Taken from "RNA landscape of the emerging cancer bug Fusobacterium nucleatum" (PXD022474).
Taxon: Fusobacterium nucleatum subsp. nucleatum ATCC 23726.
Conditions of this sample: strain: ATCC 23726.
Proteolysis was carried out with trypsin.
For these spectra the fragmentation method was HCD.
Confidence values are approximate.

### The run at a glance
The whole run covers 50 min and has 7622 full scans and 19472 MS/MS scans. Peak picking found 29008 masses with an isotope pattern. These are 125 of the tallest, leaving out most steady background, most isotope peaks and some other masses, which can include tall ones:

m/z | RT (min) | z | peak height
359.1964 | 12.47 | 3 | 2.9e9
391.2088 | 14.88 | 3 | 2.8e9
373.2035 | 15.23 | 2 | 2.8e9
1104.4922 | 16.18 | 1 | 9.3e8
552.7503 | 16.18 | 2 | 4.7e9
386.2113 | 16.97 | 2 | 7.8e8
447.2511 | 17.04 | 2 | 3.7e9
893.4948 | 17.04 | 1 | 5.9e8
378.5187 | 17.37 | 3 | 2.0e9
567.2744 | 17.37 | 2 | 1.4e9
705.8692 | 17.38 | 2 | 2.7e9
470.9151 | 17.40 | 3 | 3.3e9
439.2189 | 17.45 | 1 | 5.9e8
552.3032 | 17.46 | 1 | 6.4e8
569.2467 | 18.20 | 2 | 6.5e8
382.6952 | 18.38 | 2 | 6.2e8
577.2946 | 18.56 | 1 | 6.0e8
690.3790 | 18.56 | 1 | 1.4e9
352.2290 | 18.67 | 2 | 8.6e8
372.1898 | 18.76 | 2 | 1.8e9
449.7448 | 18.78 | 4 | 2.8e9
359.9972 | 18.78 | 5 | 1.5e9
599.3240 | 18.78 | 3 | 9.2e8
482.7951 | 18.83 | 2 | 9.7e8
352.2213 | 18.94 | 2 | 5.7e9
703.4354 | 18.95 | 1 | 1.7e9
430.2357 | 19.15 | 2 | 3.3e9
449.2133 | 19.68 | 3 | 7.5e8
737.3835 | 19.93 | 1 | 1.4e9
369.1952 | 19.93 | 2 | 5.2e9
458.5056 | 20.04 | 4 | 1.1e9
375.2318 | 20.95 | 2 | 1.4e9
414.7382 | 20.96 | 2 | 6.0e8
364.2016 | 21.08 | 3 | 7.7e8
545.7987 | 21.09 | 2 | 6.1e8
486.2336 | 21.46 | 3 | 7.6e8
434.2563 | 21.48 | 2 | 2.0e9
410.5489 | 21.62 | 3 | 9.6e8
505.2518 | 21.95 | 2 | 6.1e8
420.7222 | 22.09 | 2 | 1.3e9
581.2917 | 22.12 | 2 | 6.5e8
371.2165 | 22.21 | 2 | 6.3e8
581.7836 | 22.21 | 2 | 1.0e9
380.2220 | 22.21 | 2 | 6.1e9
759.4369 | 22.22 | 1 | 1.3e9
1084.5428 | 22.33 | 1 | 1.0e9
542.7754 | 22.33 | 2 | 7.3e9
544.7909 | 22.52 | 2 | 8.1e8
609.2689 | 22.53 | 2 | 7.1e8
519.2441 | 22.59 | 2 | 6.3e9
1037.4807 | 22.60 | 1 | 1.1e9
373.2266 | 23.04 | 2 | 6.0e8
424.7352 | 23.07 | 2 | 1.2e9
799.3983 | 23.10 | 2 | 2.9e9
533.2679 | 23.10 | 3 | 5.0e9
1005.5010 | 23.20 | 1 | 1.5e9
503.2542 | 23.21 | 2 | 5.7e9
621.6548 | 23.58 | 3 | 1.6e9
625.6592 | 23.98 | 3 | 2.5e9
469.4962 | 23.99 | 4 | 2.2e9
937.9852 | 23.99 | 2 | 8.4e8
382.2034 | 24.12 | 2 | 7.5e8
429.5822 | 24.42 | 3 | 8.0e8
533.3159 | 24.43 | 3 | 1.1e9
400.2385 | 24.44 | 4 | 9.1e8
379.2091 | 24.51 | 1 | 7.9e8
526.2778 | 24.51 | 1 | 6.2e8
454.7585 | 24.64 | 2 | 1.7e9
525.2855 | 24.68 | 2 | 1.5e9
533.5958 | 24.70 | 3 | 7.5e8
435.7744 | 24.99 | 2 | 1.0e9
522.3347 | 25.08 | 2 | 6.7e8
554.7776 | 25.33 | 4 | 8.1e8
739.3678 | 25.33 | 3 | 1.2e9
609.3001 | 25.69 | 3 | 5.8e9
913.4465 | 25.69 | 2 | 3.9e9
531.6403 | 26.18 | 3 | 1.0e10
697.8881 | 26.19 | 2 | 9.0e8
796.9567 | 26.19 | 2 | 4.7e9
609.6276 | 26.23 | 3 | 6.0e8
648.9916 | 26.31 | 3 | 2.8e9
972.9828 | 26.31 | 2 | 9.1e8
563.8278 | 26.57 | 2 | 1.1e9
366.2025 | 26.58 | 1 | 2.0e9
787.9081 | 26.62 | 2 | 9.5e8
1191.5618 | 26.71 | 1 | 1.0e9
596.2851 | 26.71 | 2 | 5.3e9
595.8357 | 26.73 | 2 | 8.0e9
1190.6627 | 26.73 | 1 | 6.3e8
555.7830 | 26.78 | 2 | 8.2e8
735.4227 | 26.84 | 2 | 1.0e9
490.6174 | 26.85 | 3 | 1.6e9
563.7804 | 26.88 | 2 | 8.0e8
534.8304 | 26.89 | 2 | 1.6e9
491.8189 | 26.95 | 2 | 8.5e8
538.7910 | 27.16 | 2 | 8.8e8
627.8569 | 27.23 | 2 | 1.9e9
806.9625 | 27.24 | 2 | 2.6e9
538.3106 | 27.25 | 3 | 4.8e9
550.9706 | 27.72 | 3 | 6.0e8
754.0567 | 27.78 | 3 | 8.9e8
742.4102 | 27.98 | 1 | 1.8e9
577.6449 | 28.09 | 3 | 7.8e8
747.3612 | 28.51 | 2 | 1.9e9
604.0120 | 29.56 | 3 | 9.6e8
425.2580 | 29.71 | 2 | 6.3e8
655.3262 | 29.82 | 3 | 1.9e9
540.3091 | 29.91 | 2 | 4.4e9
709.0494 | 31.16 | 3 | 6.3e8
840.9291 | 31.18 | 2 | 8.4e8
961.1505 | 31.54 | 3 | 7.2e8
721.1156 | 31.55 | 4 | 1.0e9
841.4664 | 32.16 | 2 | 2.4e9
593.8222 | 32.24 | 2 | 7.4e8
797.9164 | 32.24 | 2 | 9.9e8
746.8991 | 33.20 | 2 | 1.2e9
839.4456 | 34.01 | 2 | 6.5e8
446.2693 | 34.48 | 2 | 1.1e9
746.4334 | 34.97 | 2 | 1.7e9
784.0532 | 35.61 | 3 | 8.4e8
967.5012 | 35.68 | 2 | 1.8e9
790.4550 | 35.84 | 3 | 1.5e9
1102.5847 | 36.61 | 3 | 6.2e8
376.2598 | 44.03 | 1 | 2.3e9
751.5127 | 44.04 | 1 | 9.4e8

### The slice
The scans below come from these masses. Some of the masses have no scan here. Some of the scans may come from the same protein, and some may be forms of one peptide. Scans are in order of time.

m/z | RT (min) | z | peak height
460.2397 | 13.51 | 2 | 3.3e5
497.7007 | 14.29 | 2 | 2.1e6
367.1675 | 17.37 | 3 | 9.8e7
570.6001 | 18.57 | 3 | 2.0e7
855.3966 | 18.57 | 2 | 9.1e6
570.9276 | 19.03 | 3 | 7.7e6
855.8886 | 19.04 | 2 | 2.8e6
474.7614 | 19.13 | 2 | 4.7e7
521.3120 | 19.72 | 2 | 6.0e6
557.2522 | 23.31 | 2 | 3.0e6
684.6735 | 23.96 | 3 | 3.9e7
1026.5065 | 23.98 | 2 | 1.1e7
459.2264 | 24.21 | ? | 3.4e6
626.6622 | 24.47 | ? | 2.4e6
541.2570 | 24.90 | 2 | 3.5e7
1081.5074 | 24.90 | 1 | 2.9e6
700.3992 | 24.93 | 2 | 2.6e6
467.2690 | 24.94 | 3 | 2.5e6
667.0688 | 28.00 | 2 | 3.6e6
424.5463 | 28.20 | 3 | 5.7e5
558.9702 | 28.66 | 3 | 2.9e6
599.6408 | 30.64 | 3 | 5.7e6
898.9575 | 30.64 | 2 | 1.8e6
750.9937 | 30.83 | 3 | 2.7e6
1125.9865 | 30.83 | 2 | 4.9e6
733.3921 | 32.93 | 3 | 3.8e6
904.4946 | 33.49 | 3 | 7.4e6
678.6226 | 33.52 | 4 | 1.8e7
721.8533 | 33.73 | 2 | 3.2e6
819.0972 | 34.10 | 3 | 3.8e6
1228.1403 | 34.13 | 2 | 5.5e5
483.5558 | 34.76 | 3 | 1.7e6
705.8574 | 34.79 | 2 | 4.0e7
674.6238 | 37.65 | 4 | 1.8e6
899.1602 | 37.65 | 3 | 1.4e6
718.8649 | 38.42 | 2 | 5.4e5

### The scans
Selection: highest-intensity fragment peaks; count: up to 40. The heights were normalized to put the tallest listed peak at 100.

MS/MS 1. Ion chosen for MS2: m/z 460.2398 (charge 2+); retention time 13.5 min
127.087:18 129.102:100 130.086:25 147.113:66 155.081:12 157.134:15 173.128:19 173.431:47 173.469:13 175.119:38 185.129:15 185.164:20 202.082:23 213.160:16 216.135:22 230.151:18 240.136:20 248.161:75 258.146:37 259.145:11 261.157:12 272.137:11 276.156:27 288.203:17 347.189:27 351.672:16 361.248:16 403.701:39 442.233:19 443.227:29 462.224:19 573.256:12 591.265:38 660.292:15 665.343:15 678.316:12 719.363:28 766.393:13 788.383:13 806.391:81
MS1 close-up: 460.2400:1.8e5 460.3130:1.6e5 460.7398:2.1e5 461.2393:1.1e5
Explained peaks: 129.10 [y1-H2O] | 130.09 [y1-NH3] | 147.11 [y1] | 173.13 [a2] | 216.14 [internal SK] | 258.15 [y2-H2O] | 276.16 [y2] | 347.19 [y3] | 351.67 [y6-NH3²⁺] | 403.70 [y7²⁺] | 462.22 [y4] | 573.26 [y5-H2O] | 591.27 [y5] | 719.36 [y6] | 788.38 [y7-H2O] | 806.39 [y7]
ID: ISKEDAEK
Posterior probability: 95%
Other candidates: -
Protein: peptidylprolyl isomerase (HMPREF0397_0661, D5RBS6)

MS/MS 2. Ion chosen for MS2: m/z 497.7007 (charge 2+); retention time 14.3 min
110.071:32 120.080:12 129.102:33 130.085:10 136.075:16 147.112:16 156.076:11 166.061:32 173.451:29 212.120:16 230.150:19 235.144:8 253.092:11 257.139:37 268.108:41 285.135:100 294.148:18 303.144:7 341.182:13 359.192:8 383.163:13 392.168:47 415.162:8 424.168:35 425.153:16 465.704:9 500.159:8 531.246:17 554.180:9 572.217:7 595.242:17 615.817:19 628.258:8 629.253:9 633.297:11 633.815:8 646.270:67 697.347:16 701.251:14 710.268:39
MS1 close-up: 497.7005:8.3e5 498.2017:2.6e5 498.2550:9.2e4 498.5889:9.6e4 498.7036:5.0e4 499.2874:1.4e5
Explained peaks: 110.07 [H immonium] | 120.08 [F immonium] | 129.10 [y1-H2O] | 130.09 [y1-NH3] | 147.11 [y1] | 230.15 [y2-CH4SO] | 253.09 [internal HN(+0.98)] | 257.14 [a2] | 285.14 [b2] | 294.15 [y2] | 359.19 [y3-CH4SO] | 392.17 [y7-CH4SO²⁺] | 415.16 [y7-H2O²⁺] | 424.17 [y7²⁺] | 465.70 [parent-CH4SO²⁺] | 572.22 [b5] | 595.24 [y5] | 646.27 [y6-CH4SO] | 701.25 [b6] | 710.27 [y6]
ID: FHN(+0.98)GDEM(+15.99)K
Posterior probability: 99%
Other candidates: -
Protein: ABC transporter, substrate-binding protein, family 5 (oppA3, D5RBV3)

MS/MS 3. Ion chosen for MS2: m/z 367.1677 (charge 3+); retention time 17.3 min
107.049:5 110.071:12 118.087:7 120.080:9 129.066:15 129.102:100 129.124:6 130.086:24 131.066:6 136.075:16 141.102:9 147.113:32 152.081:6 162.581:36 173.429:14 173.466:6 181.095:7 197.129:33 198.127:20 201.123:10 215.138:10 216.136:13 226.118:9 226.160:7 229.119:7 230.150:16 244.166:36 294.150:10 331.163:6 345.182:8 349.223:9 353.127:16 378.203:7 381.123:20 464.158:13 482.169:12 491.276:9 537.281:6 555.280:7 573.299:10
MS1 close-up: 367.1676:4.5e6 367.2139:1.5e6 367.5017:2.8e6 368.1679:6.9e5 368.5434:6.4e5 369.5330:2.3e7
Explained peaks: -
ID: no reliable match

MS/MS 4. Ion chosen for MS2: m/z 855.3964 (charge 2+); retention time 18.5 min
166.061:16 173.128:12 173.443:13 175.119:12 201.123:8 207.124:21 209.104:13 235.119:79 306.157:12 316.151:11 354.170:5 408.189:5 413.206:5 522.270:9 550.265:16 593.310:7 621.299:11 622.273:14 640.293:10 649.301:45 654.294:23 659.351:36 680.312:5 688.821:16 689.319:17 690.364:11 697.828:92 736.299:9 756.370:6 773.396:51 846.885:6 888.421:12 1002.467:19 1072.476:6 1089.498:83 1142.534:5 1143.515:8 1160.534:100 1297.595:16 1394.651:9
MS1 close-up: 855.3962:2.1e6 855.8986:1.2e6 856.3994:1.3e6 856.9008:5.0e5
Explained peaks: 173.13 [a2] | 175.12 [y1] | 201.12 [b2] | 207.12 [internal PH-CO] | 209.10 [internal HA] | 235.12 [internal PH] | 306.16 [internal PHA] | 316.15 [b3] | 413.21 [b4] | 522.27 [a5] | 550.27 [b5] | 593.31 [a6] | 621.30 [b6] | 640.29 [y12-H2O²⁺] | 649.30 [y12²⁺] | 659.35 [y6] | 688.82 [y13-H2O²⁺] | 689.32 [y13-NH3²⁺] | 697.83 [y13²⁺] | 756.37 [y7-NH3] | 773.40 [y7] | 846.89 [parent-NH3²⁺] | 888.42 [y8] | 1002.47 [y9] | 1072.48 [y10-NH3] | 1089.50 [y10] | 1142.53 [y11-H2O] | 1143.52 [y11-NH3] | 1160.53 [y11] | 1297.60 [y12] | 1394.65 [y13]
ID: SLDPHASNDNPSSNVR
Posterior probability: 99%
Other candidates: -
Protein: ABC transporter, substrate-binding protein, family 5 (oppA3, D5RBV3)

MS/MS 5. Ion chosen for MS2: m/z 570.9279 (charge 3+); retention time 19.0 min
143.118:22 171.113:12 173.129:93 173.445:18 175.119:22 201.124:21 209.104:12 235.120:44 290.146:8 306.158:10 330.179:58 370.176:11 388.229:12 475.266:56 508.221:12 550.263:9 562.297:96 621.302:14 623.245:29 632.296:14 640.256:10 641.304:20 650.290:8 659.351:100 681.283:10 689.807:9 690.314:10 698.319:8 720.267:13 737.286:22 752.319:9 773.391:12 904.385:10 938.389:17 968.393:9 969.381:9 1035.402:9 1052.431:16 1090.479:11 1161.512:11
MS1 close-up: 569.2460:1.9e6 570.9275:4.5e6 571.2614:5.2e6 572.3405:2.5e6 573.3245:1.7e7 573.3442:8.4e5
Against scan 4, this peptide measures about 0.98 Da heavier. Recurring here: scan 4's b2, b5, b6, y1, y6 and y7. Shifted by that mass, divided by the ion's charge: scan 4's y10 to 1090.48, y11 to 1161.51, y13²⁺ to 698.32.
Explained peaks: 173.13 [a2] | 175.12 [y1] | 201.12 [b2] | 209.10 [internal HA] | 235.12 [internal PH] | 306.16 [internal PHA] | 330.18 [y6²⁺] | 388.23 [y3] | 475.27 [y4] | 508.22 [internal PHASN(+0.98)] | 550.26 [b5] | 562.30 [y5] | 621.30 [b6] | 623.25 [internal PHASN(+0.98)D] | 659.35 [y6] | 689.81 [y13-NH3²⁺] | 690.31 [y13-NH3²⁺ M+1] | 698.32 [y13²⁺] | 773.39 [y7] | 938.39 [b9] | 1035.40 [b10-NH3] | 1052.43 [b10] | 1090.48 [y10] | 1161.51 [y11]
ID: SLDPHASN(+0.98)DNPSSNVR
Posterior probability: 95%
Other candidates: -
Protein: ABC transporter, substrate-binding protein, family 5 (oppA3, D5RBV3)

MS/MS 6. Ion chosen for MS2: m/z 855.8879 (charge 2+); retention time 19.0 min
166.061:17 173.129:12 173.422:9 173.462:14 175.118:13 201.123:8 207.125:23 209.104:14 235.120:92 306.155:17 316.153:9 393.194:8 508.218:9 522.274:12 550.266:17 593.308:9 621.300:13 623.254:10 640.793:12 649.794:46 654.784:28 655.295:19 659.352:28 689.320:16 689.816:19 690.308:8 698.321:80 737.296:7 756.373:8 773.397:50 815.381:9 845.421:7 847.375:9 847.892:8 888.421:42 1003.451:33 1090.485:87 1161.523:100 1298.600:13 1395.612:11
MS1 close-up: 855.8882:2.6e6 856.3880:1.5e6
Same neutral mass as scan 5, at another charge and at about the same time. Shared peaks include that scan's b5, b6, y1, y6, y7, y10, y11 and y13²⁺.
Explained peaks: 173.13 [a2] | 175.12 [y1] | 201.12 [b2] | 207.13 [internal PH-CO] | 209.10 [internal HA] | 235.12 [internal PH] | 306.16 [internal PHA] | 316.15 [b3] | 393.19 [internal PHAS] | 508.22 [internal PHASN(+0.98)] | 522.27 [a5] | 550.27 [b5] | 593.31 [a6] | 621.30 [b6] | 640.79 [y12-H2O²⁺] | 649.79 [y12²⁺] | 659.35 [y6] | 689.32 [y13-H2O²⁺] | 689.82 [y13-NH3²⁺] | 698.32 [y13²⁺] | 756.37 [y7-NH3] | 773.40 [y7] | 847.38 [parent-NH3²⁺] | 888.42 [y8] | 1003.45 [y9] | 1090.49 [y10] | 1161.52 [y11]
ID: SLDPHASN(+0.98)DNPSSNVR
Posterior probability: 99%
Other candidates: -
Protein: ABC transporter, substrate-binding protein, family 5 (oppA3, D5RBV3)

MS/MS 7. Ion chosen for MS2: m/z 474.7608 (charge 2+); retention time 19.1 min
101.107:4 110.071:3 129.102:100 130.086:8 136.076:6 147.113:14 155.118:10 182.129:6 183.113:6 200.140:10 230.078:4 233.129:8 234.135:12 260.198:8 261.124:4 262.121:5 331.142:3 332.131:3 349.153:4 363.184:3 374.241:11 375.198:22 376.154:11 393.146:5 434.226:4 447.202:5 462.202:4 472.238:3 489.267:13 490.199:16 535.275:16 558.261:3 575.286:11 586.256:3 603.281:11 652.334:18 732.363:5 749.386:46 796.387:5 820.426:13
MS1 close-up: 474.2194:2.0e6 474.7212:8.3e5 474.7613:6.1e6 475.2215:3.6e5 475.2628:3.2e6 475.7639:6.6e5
Explained peaks: 101.11 [a1] | 129.10 [y1-H2O] | 130.09 [y1-NH3] | 136.08 [Y immonium] | 147.11 [y1] | 182.13 [b2-H2O] | 183.11 [b2-NH3] | 200.14 [b2] | 230.08 [internal DN] | 233.13 [internal PY-CO] | 260.20 [y2] | 261.12 [internal PY] | 374.24 [y3] | 375.20 [y6²⁺] | 376.15 [internal PYD] | 472.24 [y4-NH3] | 489.27 [y4] | 490.20 [internal PYDN] | 558.26 [b5-NH3] | 575.29 [b5] | 603.28 [internal PYDNL] | 652.33 [y5] | 732.36 [y6-NH3] | 749.39 [y6] | 820.43 [y7]
ID: KAPYDNLK
Posterior probability: 99%
Other candidates: -
Protein: ABC transporter, substrate-binding protein, family 5 (oppA3, D5RBV3)

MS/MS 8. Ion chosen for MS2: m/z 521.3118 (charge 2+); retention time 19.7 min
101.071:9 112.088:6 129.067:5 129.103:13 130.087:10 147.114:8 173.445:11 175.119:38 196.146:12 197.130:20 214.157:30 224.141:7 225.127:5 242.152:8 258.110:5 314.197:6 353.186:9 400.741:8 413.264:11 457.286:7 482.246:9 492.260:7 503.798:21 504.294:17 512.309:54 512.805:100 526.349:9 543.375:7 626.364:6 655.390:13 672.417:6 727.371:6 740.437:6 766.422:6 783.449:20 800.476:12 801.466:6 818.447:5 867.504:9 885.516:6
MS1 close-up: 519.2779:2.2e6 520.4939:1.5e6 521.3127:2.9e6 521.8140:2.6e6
Explained peaks: 101.07 [a1] | 112.09 [R-NH3 immonium] | 175.12 [y1] | 214.16 [a2] | 224.14 [b2-H2O] | 225.13 [b2-NH3] | 242.15 [b2] | 258.11 [internal QE] | 314.20 [y2-NH3] | 353.19 [b3-NH3] | 400.74 [y6²⁺] | 413.26 [y3-NH3] | 457.29 [y7²⁺] | 512.31 [parent-H2O²⁺] | 512.81 [parent-NH3²⁺] | 526.35 [y4-NH3] | 543.38 [y4] | 655.39 [y5-NH3] | 672.42 [y5] | 783.45 [y6-NH3] | 800.48 [y6] | 867.50 [b7]
ID: QIQEIVRR
Posterior probability: 99%
Other candidates: -
Protein: ABC transporter, substrate-binding protein, family 5 (oppA3, D5RBV3)

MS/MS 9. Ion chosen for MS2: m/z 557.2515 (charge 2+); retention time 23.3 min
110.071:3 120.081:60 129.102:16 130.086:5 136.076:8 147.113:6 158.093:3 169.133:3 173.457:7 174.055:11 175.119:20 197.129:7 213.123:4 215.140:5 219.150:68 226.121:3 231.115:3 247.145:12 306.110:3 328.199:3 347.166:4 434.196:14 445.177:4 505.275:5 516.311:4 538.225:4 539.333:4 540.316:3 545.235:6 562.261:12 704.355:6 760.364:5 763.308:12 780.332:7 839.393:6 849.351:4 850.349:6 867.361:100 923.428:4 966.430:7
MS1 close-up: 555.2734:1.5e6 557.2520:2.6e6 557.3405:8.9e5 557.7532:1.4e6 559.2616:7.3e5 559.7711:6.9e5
Explained peaks: 120.08 [F immonium] | 158.09 [y1-NH3] | 175.12 [y1] | 219.15 [a2] | 247.15 [b2] | 306.11 [internal SW(+31.99)] | 347.17 [y3] | 434.20 [y4] | 545.24 [y5-NH3] | 562.26 [y5] | 763.31 [y6-NH3] | 780.33 [y6] | 849.35 [y7-H2O] | 867.36 [y7] | 966.43 [y8]
ID: FVSW(+31.99)QSGDR
Posterior probability: 90%
Other candidates: -
Protein: ABC transporter, substrate-binding protein, family 5 (oppA3, D5RBV3)

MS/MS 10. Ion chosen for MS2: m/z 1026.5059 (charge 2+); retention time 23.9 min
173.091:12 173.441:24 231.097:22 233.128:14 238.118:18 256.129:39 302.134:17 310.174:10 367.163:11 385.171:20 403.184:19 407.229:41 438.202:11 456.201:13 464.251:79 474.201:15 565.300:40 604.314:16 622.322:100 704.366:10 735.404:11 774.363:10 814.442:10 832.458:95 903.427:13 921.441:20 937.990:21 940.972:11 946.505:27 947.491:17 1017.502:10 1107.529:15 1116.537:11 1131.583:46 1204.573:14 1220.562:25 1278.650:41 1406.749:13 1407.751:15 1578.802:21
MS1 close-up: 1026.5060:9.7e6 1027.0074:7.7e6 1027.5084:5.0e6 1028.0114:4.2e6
Explained peaks: 173.09 [b2] | 231.10 [internal TE] | 256.13 [b3-H2O] | 302.13 [internal TEA] | 310.17 [y2] | 385.17 [b4-H2O] | 403.18 [b4] | 407.23 [y3] | 464.25 [y4] | 565.30 [y5] | 604.31 [y6-H2O] | 622.32 [y6] | 735.40 [y7] | 774.36 [b8] | 814.44 [y8-H2O] | 832.46 [y8] | 903.43 [b9-H2O] | 921.44 [b9] | 946.51 [y9] | 1017.50 [parent-H2O²⁺] | 1131.58 [y11] | 1220.56 [b12] | 1278.65 [y12] | 1406.75 [y13] | 1407.75 [y13 M+1] | 1578.80 [y15]
ID: ATTEAGDKFGQNPIGTGPYK
Posterior probability: 99%
Other candidates: -
Protein: ABC transporter, substrate-binding protein, family 5 (oppA3, D5RBV3)

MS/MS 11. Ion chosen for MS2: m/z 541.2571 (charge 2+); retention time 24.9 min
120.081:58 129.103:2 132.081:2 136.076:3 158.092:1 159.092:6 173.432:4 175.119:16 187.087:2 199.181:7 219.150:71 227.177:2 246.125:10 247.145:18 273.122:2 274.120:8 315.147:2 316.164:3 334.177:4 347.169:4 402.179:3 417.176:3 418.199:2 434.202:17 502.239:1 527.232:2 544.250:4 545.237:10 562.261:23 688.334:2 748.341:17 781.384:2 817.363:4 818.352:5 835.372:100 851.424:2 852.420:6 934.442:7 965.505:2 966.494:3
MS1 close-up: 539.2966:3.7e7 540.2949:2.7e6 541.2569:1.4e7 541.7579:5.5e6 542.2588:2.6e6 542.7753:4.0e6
Relative to scan 9, this peptide measures about 31.99 Da lighter. Recurring here: scan 9's b2, y1, y3, y4 and y5. Shifted by that mass: scan 9's y6 to 748.34, y7 to 835.37, y8 to 934.44.
Explained peaks: 120.08 [F immonium] | 158.09 [y1-NH3] | 159.09 [W immonium] | 175.12 [y1] | 219.15 [a2] | 246.13 [internal SW-CO] | 247.15 [b2] | 273.12 [y2-NH3] | 274.12 [internal SW] | 315.15 [internal WQ] | 316.16 [b3-H2O] | 334.18 [b3] | 347.17 [y3] | 402.18 [internal SWQ] | 417.18 [y4-NH3] | 434.20 [y4] | 544.25 [y5-H2O] | 545.24 [y5-NH3] | 562.26 [y5] | 748.34 [y6] | 817.36 [y7-H2O] | 818.35 [y7-NH3] | 835.37 [y7] | 934.44 [y8]
ID: FVSWQSGDR
Posterior probability: 99%
Other candidates: -
Protein: ABC transporter, substrate-binding protein, family 5 (oppA3, D5RBV3)

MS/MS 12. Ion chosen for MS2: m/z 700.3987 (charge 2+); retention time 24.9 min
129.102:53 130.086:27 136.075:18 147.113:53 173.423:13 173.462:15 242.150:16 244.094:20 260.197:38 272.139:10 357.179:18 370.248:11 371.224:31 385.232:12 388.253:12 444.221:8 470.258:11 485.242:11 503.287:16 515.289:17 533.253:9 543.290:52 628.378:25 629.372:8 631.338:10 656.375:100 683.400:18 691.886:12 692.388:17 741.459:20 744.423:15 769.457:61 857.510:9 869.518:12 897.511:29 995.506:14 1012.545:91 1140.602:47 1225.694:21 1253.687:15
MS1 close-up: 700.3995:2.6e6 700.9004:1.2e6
Explained peaks: 129.10 [y1-H2O] | 130.09 [y1-NH3] | 147.11 [y1] | 242.15 [internal LQ] | 244.09 [internal QD] | 260.20 [y2] | 272.14 [b2] | 357.18 [internal LQD] | 370.25 [y3-H2O] | 371.22 [y3-NH3] | 385.23 [b7²⁺] | 388.25 [y3] | 444.22 [b4] | 503.29 [y4] | 543.29 [b5] | 628.38 [a6] | 631.34 [y5] | 656.38 [b6] | 691.89 [parent-NH3²⁺] | 692.39 [parent-NH3²⁺ M+1] | 741.46 [a7] | 744.42 [y6] | 769.46 [b7] | 857.51 [y7] | 869.52 [a8] | 897.51 [b8] | 995.51 [b9-NH3] | 1012.55 [b9] | 1140.60 [b10] | 1225.69 [y11-H2O] | 1253.69 [b11]
ID: RDTAVILQDQLK
Posterior probability: 99%
Other candidates: -
Protein: ABC transporter, substrate-binding protein, family 5 (oppA3, D5RBV3)

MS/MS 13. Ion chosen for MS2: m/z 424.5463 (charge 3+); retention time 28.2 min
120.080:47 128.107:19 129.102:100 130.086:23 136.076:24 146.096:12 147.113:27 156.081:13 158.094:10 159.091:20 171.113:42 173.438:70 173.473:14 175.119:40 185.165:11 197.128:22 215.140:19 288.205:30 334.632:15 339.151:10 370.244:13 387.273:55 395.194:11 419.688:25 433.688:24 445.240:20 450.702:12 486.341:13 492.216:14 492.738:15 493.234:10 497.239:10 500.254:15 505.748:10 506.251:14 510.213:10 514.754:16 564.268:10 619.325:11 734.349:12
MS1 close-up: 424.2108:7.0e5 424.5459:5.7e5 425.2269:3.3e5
Explained peaks: -
ID: none found

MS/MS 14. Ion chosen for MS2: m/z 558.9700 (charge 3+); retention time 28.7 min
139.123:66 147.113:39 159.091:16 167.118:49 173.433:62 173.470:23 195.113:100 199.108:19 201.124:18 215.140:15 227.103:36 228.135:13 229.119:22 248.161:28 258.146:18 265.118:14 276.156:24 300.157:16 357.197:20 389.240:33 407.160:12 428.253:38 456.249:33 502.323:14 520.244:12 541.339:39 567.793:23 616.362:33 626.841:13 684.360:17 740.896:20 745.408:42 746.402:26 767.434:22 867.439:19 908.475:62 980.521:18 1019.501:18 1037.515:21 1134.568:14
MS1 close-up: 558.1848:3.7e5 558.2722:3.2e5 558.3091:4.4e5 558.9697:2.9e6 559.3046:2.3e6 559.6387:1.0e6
Explained peaks: 147.11 [y1] | 258.15 [y2-H2O] | 276.16 [y2] | 300.16 [internal DLA] | 389.24 [y3] | 428.25 [internal KDLA] | 502.32 [y4] | 520.24 [internal YENL] | 541.34 [b5] | 567.79 [y9²⁺] | 616.36 [y5] | 745.41 [y6] | 767.43 [b7] | 908.48 [y7] | 1019.50 [y8-H2O] | 1037.52 [y8] | 1134.57 [y9]
ID: IKDLAPEYENLLEK
Posterior probability: 80%
Other candidates: IKDLAPEYENLIEK (prob. 15%)
I/L variants: identical fragment masses.
Protein: peptidylprolyl isomerase (HMPREF0397_0661, D5RBS6)

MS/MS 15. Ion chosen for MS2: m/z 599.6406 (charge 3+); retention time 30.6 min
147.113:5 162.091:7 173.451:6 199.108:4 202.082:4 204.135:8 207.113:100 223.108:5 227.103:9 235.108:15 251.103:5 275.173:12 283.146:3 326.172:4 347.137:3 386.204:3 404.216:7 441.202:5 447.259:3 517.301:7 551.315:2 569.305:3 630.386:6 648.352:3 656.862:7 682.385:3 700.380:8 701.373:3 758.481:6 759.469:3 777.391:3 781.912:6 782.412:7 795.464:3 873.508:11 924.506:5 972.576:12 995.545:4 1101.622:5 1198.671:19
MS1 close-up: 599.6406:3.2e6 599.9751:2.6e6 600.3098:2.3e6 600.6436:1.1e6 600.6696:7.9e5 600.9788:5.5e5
Explained peaks: 147.11 [y1] | 199.11 [internal PE-CO] | 202.08 [internal SN] | 204.14 [y2] | 207.11 [a2] | 223.11 [internal YS-CO] | 227.10 [internal PE] | 235.11 [b2] | 251.10 [internal YS] | 275.17 [y3] | 326.17 [internal PEV] | 386.20 [y4-H2O] | 404.22 [y4] | 441.20 [internal PEVD] | 517.30 [y5] | 551.32 [y10²⁺] | 630.39 [y6] | 648.35 [y12-NH3²⁺] | 656.86 [y12²⁺] | 682.39 [internal PEVDKL] | 700.38 [y13²⁺] | 758.48 [y7] | 781.91 [y14²⁺] | 782.41 [y14²⁺ M+1] | 873.51 [y8] | 972.58 [y9] | 1101.62 [y10] | 1198.67 [y11]
ID: SFYSNPEVDKLLEAGK
Posterior probability: 99%
Other candidates: -
Protein: ABC transporter, substrate-binding protein, family 5 (oppA3, D5RBV3)

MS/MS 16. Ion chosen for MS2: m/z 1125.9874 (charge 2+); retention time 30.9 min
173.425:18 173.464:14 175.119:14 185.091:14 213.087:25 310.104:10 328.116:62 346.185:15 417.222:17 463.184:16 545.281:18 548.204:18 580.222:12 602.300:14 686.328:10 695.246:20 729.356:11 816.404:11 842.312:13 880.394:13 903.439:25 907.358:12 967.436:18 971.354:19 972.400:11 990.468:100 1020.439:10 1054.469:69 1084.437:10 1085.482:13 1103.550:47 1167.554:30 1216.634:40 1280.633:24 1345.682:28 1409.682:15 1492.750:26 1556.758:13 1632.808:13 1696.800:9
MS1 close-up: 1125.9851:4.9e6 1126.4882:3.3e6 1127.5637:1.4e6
Explained peaks: 175.12 [y1] | 185.09 [a2] | 213.09 [b2] | 310.10 [b3-H2O] | 328.12 [b3] | 346.19 [y3] | 417.22 [y4] | 545.28 [y6] | 548.20 [b5] | 695.25 [b6] | 816.40 [y9-CH4SO] | 842.31 [b7] | 880.39 [y9] | 903.44 [y10-CH4SO] | 907.36 [b8-CH4SO] | 967.44 [y10] | 971.35 [b8] | 990.47 [y11-CH4SO] | 1020.44 [b9-CH4SO] | 1054.47 [y11] | 1084.44 [b9] | 1103.55 [y12-CH4SO] | 1167.55 [y12] | 1216.63 [y13-CH4SO] | 1280.63 [y13] | 1345.68 [y14-CH4SO] | 1409.68 [y14] | 1492.75 [y15-CH4SO] | 1556.76 [y15] | 1696.80 [y17-CH4SO]
ID: DPDYGM(+15.99)FELISSSTM(+15.99)GAAGNR
Posterior probability: 98%
Other candidates: -
Protein: ABC transporter, substrate-binding protein, family 5 (oppA3, D5RBV3)

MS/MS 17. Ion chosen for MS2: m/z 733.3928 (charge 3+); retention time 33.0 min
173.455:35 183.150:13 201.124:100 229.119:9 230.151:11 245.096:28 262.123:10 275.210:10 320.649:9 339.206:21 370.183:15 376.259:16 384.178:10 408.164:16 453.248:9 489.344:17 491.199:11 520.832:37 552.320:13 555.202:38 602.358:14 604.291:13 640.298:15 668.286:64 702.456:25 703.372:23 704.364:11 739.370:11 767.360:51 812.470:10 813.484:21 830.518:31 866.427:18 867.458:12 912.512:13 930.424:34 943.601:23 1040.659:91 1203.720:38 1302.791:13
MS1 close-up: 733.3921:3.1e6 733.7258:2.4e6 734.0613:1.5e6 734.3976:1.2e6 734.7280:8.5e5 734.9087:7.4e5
Explained peaks: 201.12 [a2] | 229.12 [b2] | 230.15 [internal TK] | 245.10 [internal PM(+15.99)] | 275.21 [y2] | 339.21 [internal PLQ] | 376.26 [y3] | 408.16 [internal PM(+15.99)Y] | 453.25 [internal PLQN] | 489.34 [y4] | 520.83 [y9²⁺] | 552.32 [internal PLQNV] | 555.20 [internal PM(+15.99)YM(+15.99)] | 602.36 [y10²⁺] | 668.29 [internal PM(+15.99)YM(+15.99)I] | 702.46 [y6] | 813.48 [y7-NH3] | 830.52 [y7] | 943.60 [y8] | 1040.66 [y9] | 1203.72 [y10] | 1302.79 [y11]
ID: DIPM(+15.99)YM(+15.99)IVYPLQNVITKK
Posterior probability: 99%
Other candidates: -
Protein: ABC transporter, substrate-binding protein, family 5 (oppA3, D5RBV3)

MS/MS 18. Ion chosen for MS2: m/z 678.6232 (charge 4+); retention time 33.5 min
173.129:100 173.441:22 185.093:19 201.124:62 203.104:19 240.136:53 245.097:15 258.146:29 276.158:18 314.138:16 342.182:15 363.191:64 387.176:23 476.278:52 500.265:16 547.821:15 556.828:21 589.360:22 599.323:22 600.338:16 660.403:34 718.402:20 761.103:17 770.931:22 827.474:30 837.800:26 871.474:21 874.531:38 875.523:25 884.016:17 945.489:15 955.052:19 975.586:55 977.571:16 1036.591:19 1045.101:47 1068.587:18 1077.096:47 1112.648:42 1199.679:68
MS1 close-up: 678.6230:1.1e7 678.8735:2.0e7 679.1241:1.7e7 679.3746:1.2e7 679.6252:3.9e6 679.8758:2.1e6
Explained peaks: 173.13 [a2] | 185.09 [internal TT-H2O] | 201.12 [b2] | 203.10 [internal TT] | 245.10 [internal PM(+15.99)] | 258.15 [y2-H2O] | 276.16 [y2] | 342.18 [internal LNN] | 363.19 [y3] | 387.18 [internal PM(+15.99)AA] | 476.28 [y4] | 547.82 [y10-H2O²⁺] | 556.83 [y10²⁺] | 589.36 [y5] | 600.34 [y11²⁺] | 660.40 [y6] | 718.40 [y20³⁺] | 761.10 [y21³⁺] | 770.93 [y14²⁺] | 827.47 [y15²⁺] | 837.80 [y23³⁺] | 871.47 [y24³⁺] | 874.53 [y8] | 884.02 [y16²⁺] | 945.49 [b9] | 955.05 [y18²⁺] | 975.59 [y9] | 1045.10 [y20-CH4SO²⁺] | 1068.59 [y20-NH3²⁺] | 1077.10 [y20²⁺] | 1112.65 [y10] | 1199.68 [y11]
ID: VTTEKPM(+15.99)AAILNNLSHTTIAILSEK
Posterior probability: 99%
Other candidates: -
Protein: ABC transporter, substrate-binding protein, family 5 (oppA3, D5RBV3)

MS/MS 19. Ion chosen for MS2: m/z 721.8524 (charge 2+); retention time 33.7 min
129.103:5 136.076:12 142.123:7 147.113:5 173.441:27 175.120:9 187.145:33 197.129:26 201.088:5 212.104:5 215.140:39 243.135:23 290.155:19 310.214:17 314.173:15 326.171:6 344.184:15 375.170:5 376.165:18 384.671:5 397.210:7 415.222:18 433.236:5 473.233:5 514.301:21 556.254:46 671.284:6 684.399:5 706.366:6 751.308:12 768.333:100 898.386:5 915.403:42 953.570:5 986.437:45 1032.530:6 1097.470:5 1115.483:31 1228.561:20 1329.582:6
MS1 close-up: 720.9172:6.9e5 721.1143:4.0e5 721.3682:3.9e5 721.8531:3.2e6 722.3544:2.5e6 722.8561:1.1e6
Explained peaks: 136.08 [Y immonium] | 175.12 [y1] | 187.15 [a2] | 197.13 [b2-H2O] | 201.09 [internal EA] | 215.14 [b2] | 243.14 [internal LE] | 310.21 [b3-H2O] | 314.17 [internal LEA] | 326.17 [internal TLE-H2O] | 344.18 [internal TLE] | 376.17 [y2-NH3] | 384.67 [y5²⁺] | 415.22 [internal TLEA] | 556.25 [y3] | 671.28 [y4] | 751.31 [y5-NH3] | 768.33 [y5] | 915.40 [y6] | 986.44 [y7] | 1097.47 [y8-H2O] | 1115.48 [y8] | 1228.56 [y9]
ID: ITLEAFPDYW(+31.99)R
Posterior probability: 90%
Other candidates: -
Protein: ABC transporter, substrate-binding protein, family 5 (oppA3, D5RBV3)

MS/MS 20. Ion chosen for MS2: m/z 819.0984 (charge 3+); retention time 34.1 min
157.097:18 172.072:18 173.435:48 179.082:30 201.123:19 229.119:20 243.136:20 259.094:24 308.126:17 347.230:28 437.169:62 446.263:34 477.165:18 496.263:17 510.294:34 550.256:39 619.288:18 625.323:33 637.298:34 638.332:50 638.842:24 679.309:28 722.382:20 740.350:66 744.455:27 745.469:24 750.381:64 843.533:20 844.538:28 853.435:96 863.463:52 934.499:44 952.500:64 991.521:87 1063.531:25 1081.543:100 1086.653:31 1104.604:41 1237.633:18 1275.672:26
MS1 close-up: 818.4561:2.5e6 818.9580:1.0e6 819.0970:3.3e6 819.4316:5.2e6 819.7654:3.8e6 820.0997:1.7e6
Explained peaks: 157.10 [a2] | 172.07 [internal NG] | 201.12 [internal TV] | 229.12 [internal EV] | 347.23 [y3] | 496.26 [b10²⁺] | 510.29 [y4] | 619.29 [b6-H2O] | 625.32 [y5] | 637.30 [b6] | 638.33 [b13²⁺] | 722.38 [a7] | 740.35 [y6] | 750.38 [b7] | 853.44 [y7] | 863.46 [b8] | 934.50 [b9] | 952.50 [y8] | 991.52 [b10] | 1063.53 [y9-H2O] | 1081.54 [y9] | 1104.60 [b11] | 1237.63 [y11] | 1275.67 [b13]
ID: SPEVSHILAGINGVEVLDDYTVK
Posterior probability: 99%
Other candidates: -
Protein: ABC transporter, substrate-binding protein, family 5 (oppA3, D5RBV3)

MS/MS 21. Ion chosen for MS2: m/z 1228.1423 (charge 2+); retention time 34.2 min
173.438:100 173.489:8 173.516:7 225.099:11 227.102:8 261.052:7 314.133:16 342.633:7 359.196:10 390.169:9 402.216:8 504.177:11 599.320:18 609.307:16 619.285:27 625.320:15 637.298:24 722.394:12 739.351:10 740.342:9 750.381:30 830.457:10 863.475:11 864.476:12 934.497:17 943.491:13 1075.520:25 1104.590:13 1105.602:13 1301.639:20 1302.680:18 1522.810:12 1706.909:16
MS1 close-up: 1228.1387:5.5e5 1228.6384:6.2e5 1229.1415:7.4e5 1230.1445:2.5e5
The same neutral mass as scan 20, at another charge and at about the same time. The peaks in common include that scan's b6, b7, b8, b9, b11, y5 and y6.
Explained peaks: 314.13 [b3] | 619.29 [b6-H2O] | 625.32 [y5] | 637.30 [b6] | 740.34 [y6] | 750.38 [b7] | 863.48 [b8] | 934.50 [b9] | 1104.59 [b11] | 1105.60 [b11 M+1]
ID: SPEVSHILAGINGVEVLDDYTVK
Posterior probability: 90%
Other candidates: -
Protein: ABC transporter, substrate-binding protein, family 5 (oppA3, D5RBV3)

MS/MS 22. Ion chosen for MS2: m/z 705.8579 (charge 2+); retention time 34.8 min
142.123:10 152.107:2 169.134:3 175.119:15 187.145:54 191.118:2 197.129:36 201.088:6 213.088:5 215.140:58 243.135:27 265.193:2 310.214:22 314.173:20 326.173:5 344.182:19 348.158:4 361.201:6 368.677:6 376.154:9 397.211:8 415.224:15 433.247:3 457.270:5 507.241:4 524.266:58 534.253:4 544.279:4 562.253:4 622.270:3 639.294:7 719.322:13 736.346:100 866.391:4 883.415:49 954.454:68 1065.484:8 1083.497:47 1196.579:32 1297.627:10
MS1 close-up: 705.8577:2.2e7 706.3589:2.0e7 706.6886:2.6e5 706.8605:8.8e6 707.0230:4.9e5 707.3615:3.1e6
Against scan 19, this peptide measures about 31.99 Da lighter. Recurring here: that scan's b2 and y1. Moved by the same mass, divided by the ion's charge: that scan's y3 to 524.27, y4 to 639.29, y5 to 736.35, y5²⁺ to 368.68, y6 to 883.42.
Explained peaks: 175.12 [y1] | 187.15 [a2] | 197.13 [b2-H2O] | 201.09 [internal EA] | 213.09 [internal PD] | 215.14 [b2] | 243.14 [internal LE] | 310.21 [b3-H2O] | 314.17 [internal LEA] | 326.17 [internal TLE-H2O] | 344.18 [internal TLE] | 348.16 [internal EAF] | 361.20 [y2] | 368.68 [y5²⁺] | 376.15 [internal PDY] | 415.22 [internal TLEA] | 457.27 [b4] | 507.24 [y3-NH3] | 524.27 [y3] | 622.27 [y4-NH3] | 639.29 [y4] | 719.32 [y5-NH3] | 736.35 [y5] | 866.39 [y6-NH3] | 883.42 [y6] | 954.45 [y7] | 1065.48 [y8-H2O] | 1083.50 [y8] | 1196.58 [y9] | 1297.63 [y10]
ID: ITLEAFPDYWR
Posterior probability: 99%
Other candidates: -
Protein: ABC transporter, substrate-binding protein, family 5 (oppA3, D5RBV3)

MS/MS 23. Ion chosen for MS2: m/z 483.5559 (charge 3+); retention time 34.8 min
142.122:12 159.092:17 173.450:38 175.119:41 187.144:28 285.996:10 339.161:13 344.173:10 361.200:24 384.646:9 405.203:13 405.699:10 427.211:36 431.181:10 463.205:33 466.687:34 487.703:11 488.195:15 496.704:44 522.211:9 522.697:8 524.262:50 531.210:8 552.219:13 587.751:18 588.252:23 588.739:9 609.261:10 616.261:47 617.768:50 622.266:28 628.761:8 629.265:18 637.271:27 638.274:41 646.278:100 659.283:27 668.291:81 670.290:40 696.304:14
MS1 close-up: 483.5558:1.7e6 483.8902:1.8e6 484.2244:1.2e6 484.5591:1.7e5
Relative to scan 22, the neutral mass is about 37.94 Da heavier. Shared peaks include scan 22's y1, y2 and y3.
Explained peaks: 159.09 [W immonium] | 175.12 [y1] | 187.14 [a2] | 344.17 [y2-NH3] | 361.20 [y2] | 487.70 [y7-H2O²⁺] | 488.20 [y7-NH3²⁺] | 496.70 [y7²⁺] | 524.26 [y3] | 552.22 [y8-H2O²⁺] | 609.26 [y9-NH3²⁺] | 617.77 [y9²⁺] | 659.28 [y10-H2O²⁺] | 668.29 [y10²⁺]
ID: ITLEAFPDYWR with a calcium ion in place of two protons (+37.947 Da) (unlocalised)
Posterior probability: 90%
Other candidates: -
Protein: ABC transporter, substrate-binding protein, family 5 (oppA3, D5RBV3)

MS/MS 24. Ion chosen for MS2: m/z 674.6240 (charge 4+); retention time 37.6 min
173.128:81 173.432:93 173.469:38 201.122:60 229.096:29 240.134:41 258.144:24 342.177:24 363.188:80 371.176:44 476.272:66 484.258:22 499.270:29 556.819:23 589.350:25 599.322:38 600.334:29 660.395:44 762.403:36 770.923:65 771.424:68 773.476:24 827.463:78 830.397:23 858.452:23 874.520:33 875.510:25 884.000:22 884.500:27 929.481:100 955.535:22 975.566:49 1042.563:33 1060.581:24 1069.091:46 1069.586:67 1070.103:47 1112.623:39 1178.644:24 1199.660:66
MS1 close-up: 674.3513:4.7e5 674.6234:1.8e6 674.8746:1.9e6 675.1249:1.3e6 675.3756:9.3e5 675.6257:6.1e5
Against scan 18, this peptide measures about 16.00 Da lighter. Shared peaks include that scan's y9, y10, y10²⁺, y11, y11²⁺, y14²⁺, y15²⁺ and y16²⁺. Shifted by that mass, divided by the ion's charge: scan 18's b9 to 929.48, y20²⁺ to 1069.09.
Explained peaks: 173.13 [a2] | 201.12 [b2] | 258.14 [y2-H2O] | 342.18 [internal LNN] | 363.19 [y3] | 371.18 [internal PMAA] | 476.27 [y4] | 484.26 [internal PMAAI] | 556.82 [y10²⁺] | 589.35 [y5] | 600.33 [y11²⁺] | 660.40 [y6] | 762.40 [y14-NH3²⁺] | 770.92 [y14²⁺] | 771.42 [y14²⁺ M+1] | 773.48 [y7] | 827.46 [y15²⁺] | 858.45 [b8] | 874.52 [y8] | 884.00 [y16²⁺] | 884.50 [y16²⁺ M+1] | 929.48 [b9] | 975.57 [y9] | 1042.56 [b10] | 1060.58 [y20-NH3²⁺] | 1069.09 [y20²⁺] | 1069.59 [y20²⁺ M+1] | 1112.62 [y10] | 1199.66 [y11]
ID: VTTEKPMAAILNNLSHTTIAILSEK
Posterior probability: 99%
Other candidates: -
Protein: ABC transporter, substrate-binding protein, family 5 (oppA3, D5RBV3)

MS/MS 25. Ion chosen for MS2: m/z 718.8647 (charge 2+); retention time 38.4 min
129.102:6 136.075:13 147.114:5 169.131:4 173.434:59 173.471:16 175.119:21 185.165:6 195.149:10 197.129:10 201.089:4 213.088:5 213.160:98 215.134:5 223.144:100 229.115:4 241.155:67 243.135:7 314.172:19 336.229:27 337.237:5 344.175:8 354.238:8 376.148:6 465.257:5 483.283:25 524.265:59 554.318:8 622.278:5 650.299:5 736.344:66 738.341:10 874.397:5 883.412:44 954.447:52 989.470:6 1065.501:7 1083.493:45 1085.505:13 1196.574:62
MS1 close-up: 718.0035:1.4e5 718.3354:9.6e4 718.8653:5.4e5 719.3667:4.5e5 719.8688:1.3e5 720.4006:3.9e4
Compared with scan 22, this peptide measures about 26.01 Da heavier. Recurring here: scan 22's y1, y3, y5, y6, y7, y8 and y9. Moved by the same mass: scan 22's b2 to 241.16, b4 to 483.28.
Explained peaks: 136.08 [Y immonium] | 175.12 [y1] | 201.09 [internal EA] | 213.09 [internal PD] | 213.16 [a2] | 223.14 [b2-H2O] | 241.16 [b2] | 243.14 [internal LE] | 314.17 [internal LEA] | 336.23 [b3-H2O] | 344.18 [y2-NH3] | 354.24 [b3] | 376.15 [internal PDY] | 483.28 [b4] | 524.27 [y3] | 554.32 [b5] | 736.34 [y5] | 883.41 [y6] | 954.45 [y7] | 1083.49 [y8] | 1196.57 [y9]
ID: (+26.02)-ITLEAFPDYWR
Posterior probability: 85%
Other candidates: -
Protein: ABC transporter, substrate-binding protein, family 5 (oppA3, D5RBV3)

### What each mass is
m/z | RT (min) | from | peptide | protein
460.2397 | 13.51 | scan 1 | ISKEDAEK | peptidylprolyl isomerase (D5RBS6)
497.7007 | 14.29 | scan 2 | FHN(+0.98)GDEM(+15.99)K | oppA3
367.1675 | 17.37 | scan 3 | unknown | -
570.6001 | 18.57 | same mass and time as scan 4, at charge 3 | SLDPHASNDNPSSNVR | oppA3
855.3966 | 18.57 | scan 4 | SLDPHASNDNPSSNVR | oppA3
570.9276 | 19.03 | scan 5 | SLDPHASN(+0.98)DNPSSNVR | oppA3
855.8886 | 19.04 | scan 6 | SLDPHASN(+0.98)DNPSSNVR | oppA3
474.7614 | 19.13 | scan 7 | KAPYDNLK | oppA3
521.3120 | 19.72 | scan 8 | QIQEIVRR | oppA3
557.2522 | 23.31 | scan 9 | FVSW(+31.99)QSGDR | oppA3
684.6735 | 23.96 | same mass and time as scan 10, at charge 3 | ATTEAGDKFGQNPIGTGPYK | oppA3
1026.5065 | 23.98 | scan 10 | ATTEAGDKFGQNPIGTGPYK | oppA3
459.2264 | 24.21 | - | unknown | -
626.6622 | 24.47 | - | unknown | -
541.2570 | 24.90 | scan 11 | FVSWQSGDR | oppA3
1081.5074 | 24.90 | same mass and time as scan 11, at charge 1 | FVSWQSGDR | oppA3
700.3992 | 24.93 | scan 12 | RDTAVILQDQLK | oppA3
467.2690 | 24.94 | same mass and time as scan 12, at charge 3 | RDTAVILQDQLK | oppA3
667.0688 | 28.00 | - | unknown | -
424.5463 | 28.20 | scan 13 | unknown | -
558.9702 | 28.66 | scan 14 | IKDLAPEYENLLEK (I or L uncertain) | peptidylprolyl isomerase (D5RBS6)
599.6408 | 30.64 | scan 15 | SFYSNPEVDKLLEAGK | oppA3
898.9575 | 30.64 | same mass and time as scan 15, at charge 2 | SFYSNPEVDKLLEAGK | oppA3
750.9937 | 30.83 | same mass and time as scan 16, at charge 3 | DPDYGM(+15.99)FELISSSTM(+15.99)GAAGNR | oppA3
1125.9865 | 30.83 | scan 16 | DPDYGM(+15.99)FELISSSTM(+15.99)GAAGNR | oppA3
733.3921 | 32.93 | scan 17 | DIPM(+15.99)YM(+15.99)IVYPLQNVITKK | oppA3
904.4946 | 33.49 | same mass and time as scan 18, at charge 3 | VTTEKPM(+15.99)AAILNNLSHTTIAILSEK | oppA3
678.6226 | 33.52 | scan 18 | VTTEKPM(+15.99)AAILNNLSHTTIAILSEK | oppA3
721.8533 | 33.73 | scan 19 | ITLEAFPDYW(+31.99)R | oppA3
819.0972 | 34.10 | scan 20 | SPEVSHILAGINGVEVLDDYTVK | oppA3
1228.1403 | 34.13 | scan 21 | SPEVSHILAGINGVEVLDDYTVK | oppA3
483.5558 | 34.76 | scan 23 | ITLEAFPDYWR plus a calcium ion in place of two protons (+37.947 Da), site not determined | oppA3
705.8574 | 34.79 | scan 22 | ITLEAFPDYWR | oppA3
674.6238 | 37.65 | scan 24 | VTTEKPMAAILNNLSHTTIAILSEK | oppA3
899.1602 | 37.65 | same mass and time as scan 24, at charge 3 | VTTEKPMAAILNNLSHTTIAILSEK | oppA3
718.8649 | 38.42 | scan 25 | (+26.02)-ITLEAFPDYWR | oppA3

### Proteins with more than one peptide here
- Scans 1 and 14: 2 peptides of peptidylprolyl isomerase (HMPREF0397_0661, D5RBS6). These scans cover residues 210-223 and 251-258 of its 563 residues.
- Scans 2, 4, 5, 6, 7, 8, 9, 10, 11, 12, 15, 16, 17, 18, 19, 20, 21, 22, 23, 24 and 25: 13 peptides of ABC transporter, substrate-binding protein, family 5 (oppA3, D5RBV3). These scans cover residues 50-65, 107-114, 128-215, 282-289, 365-376, 414-450 and 464-489 of its 511 residues.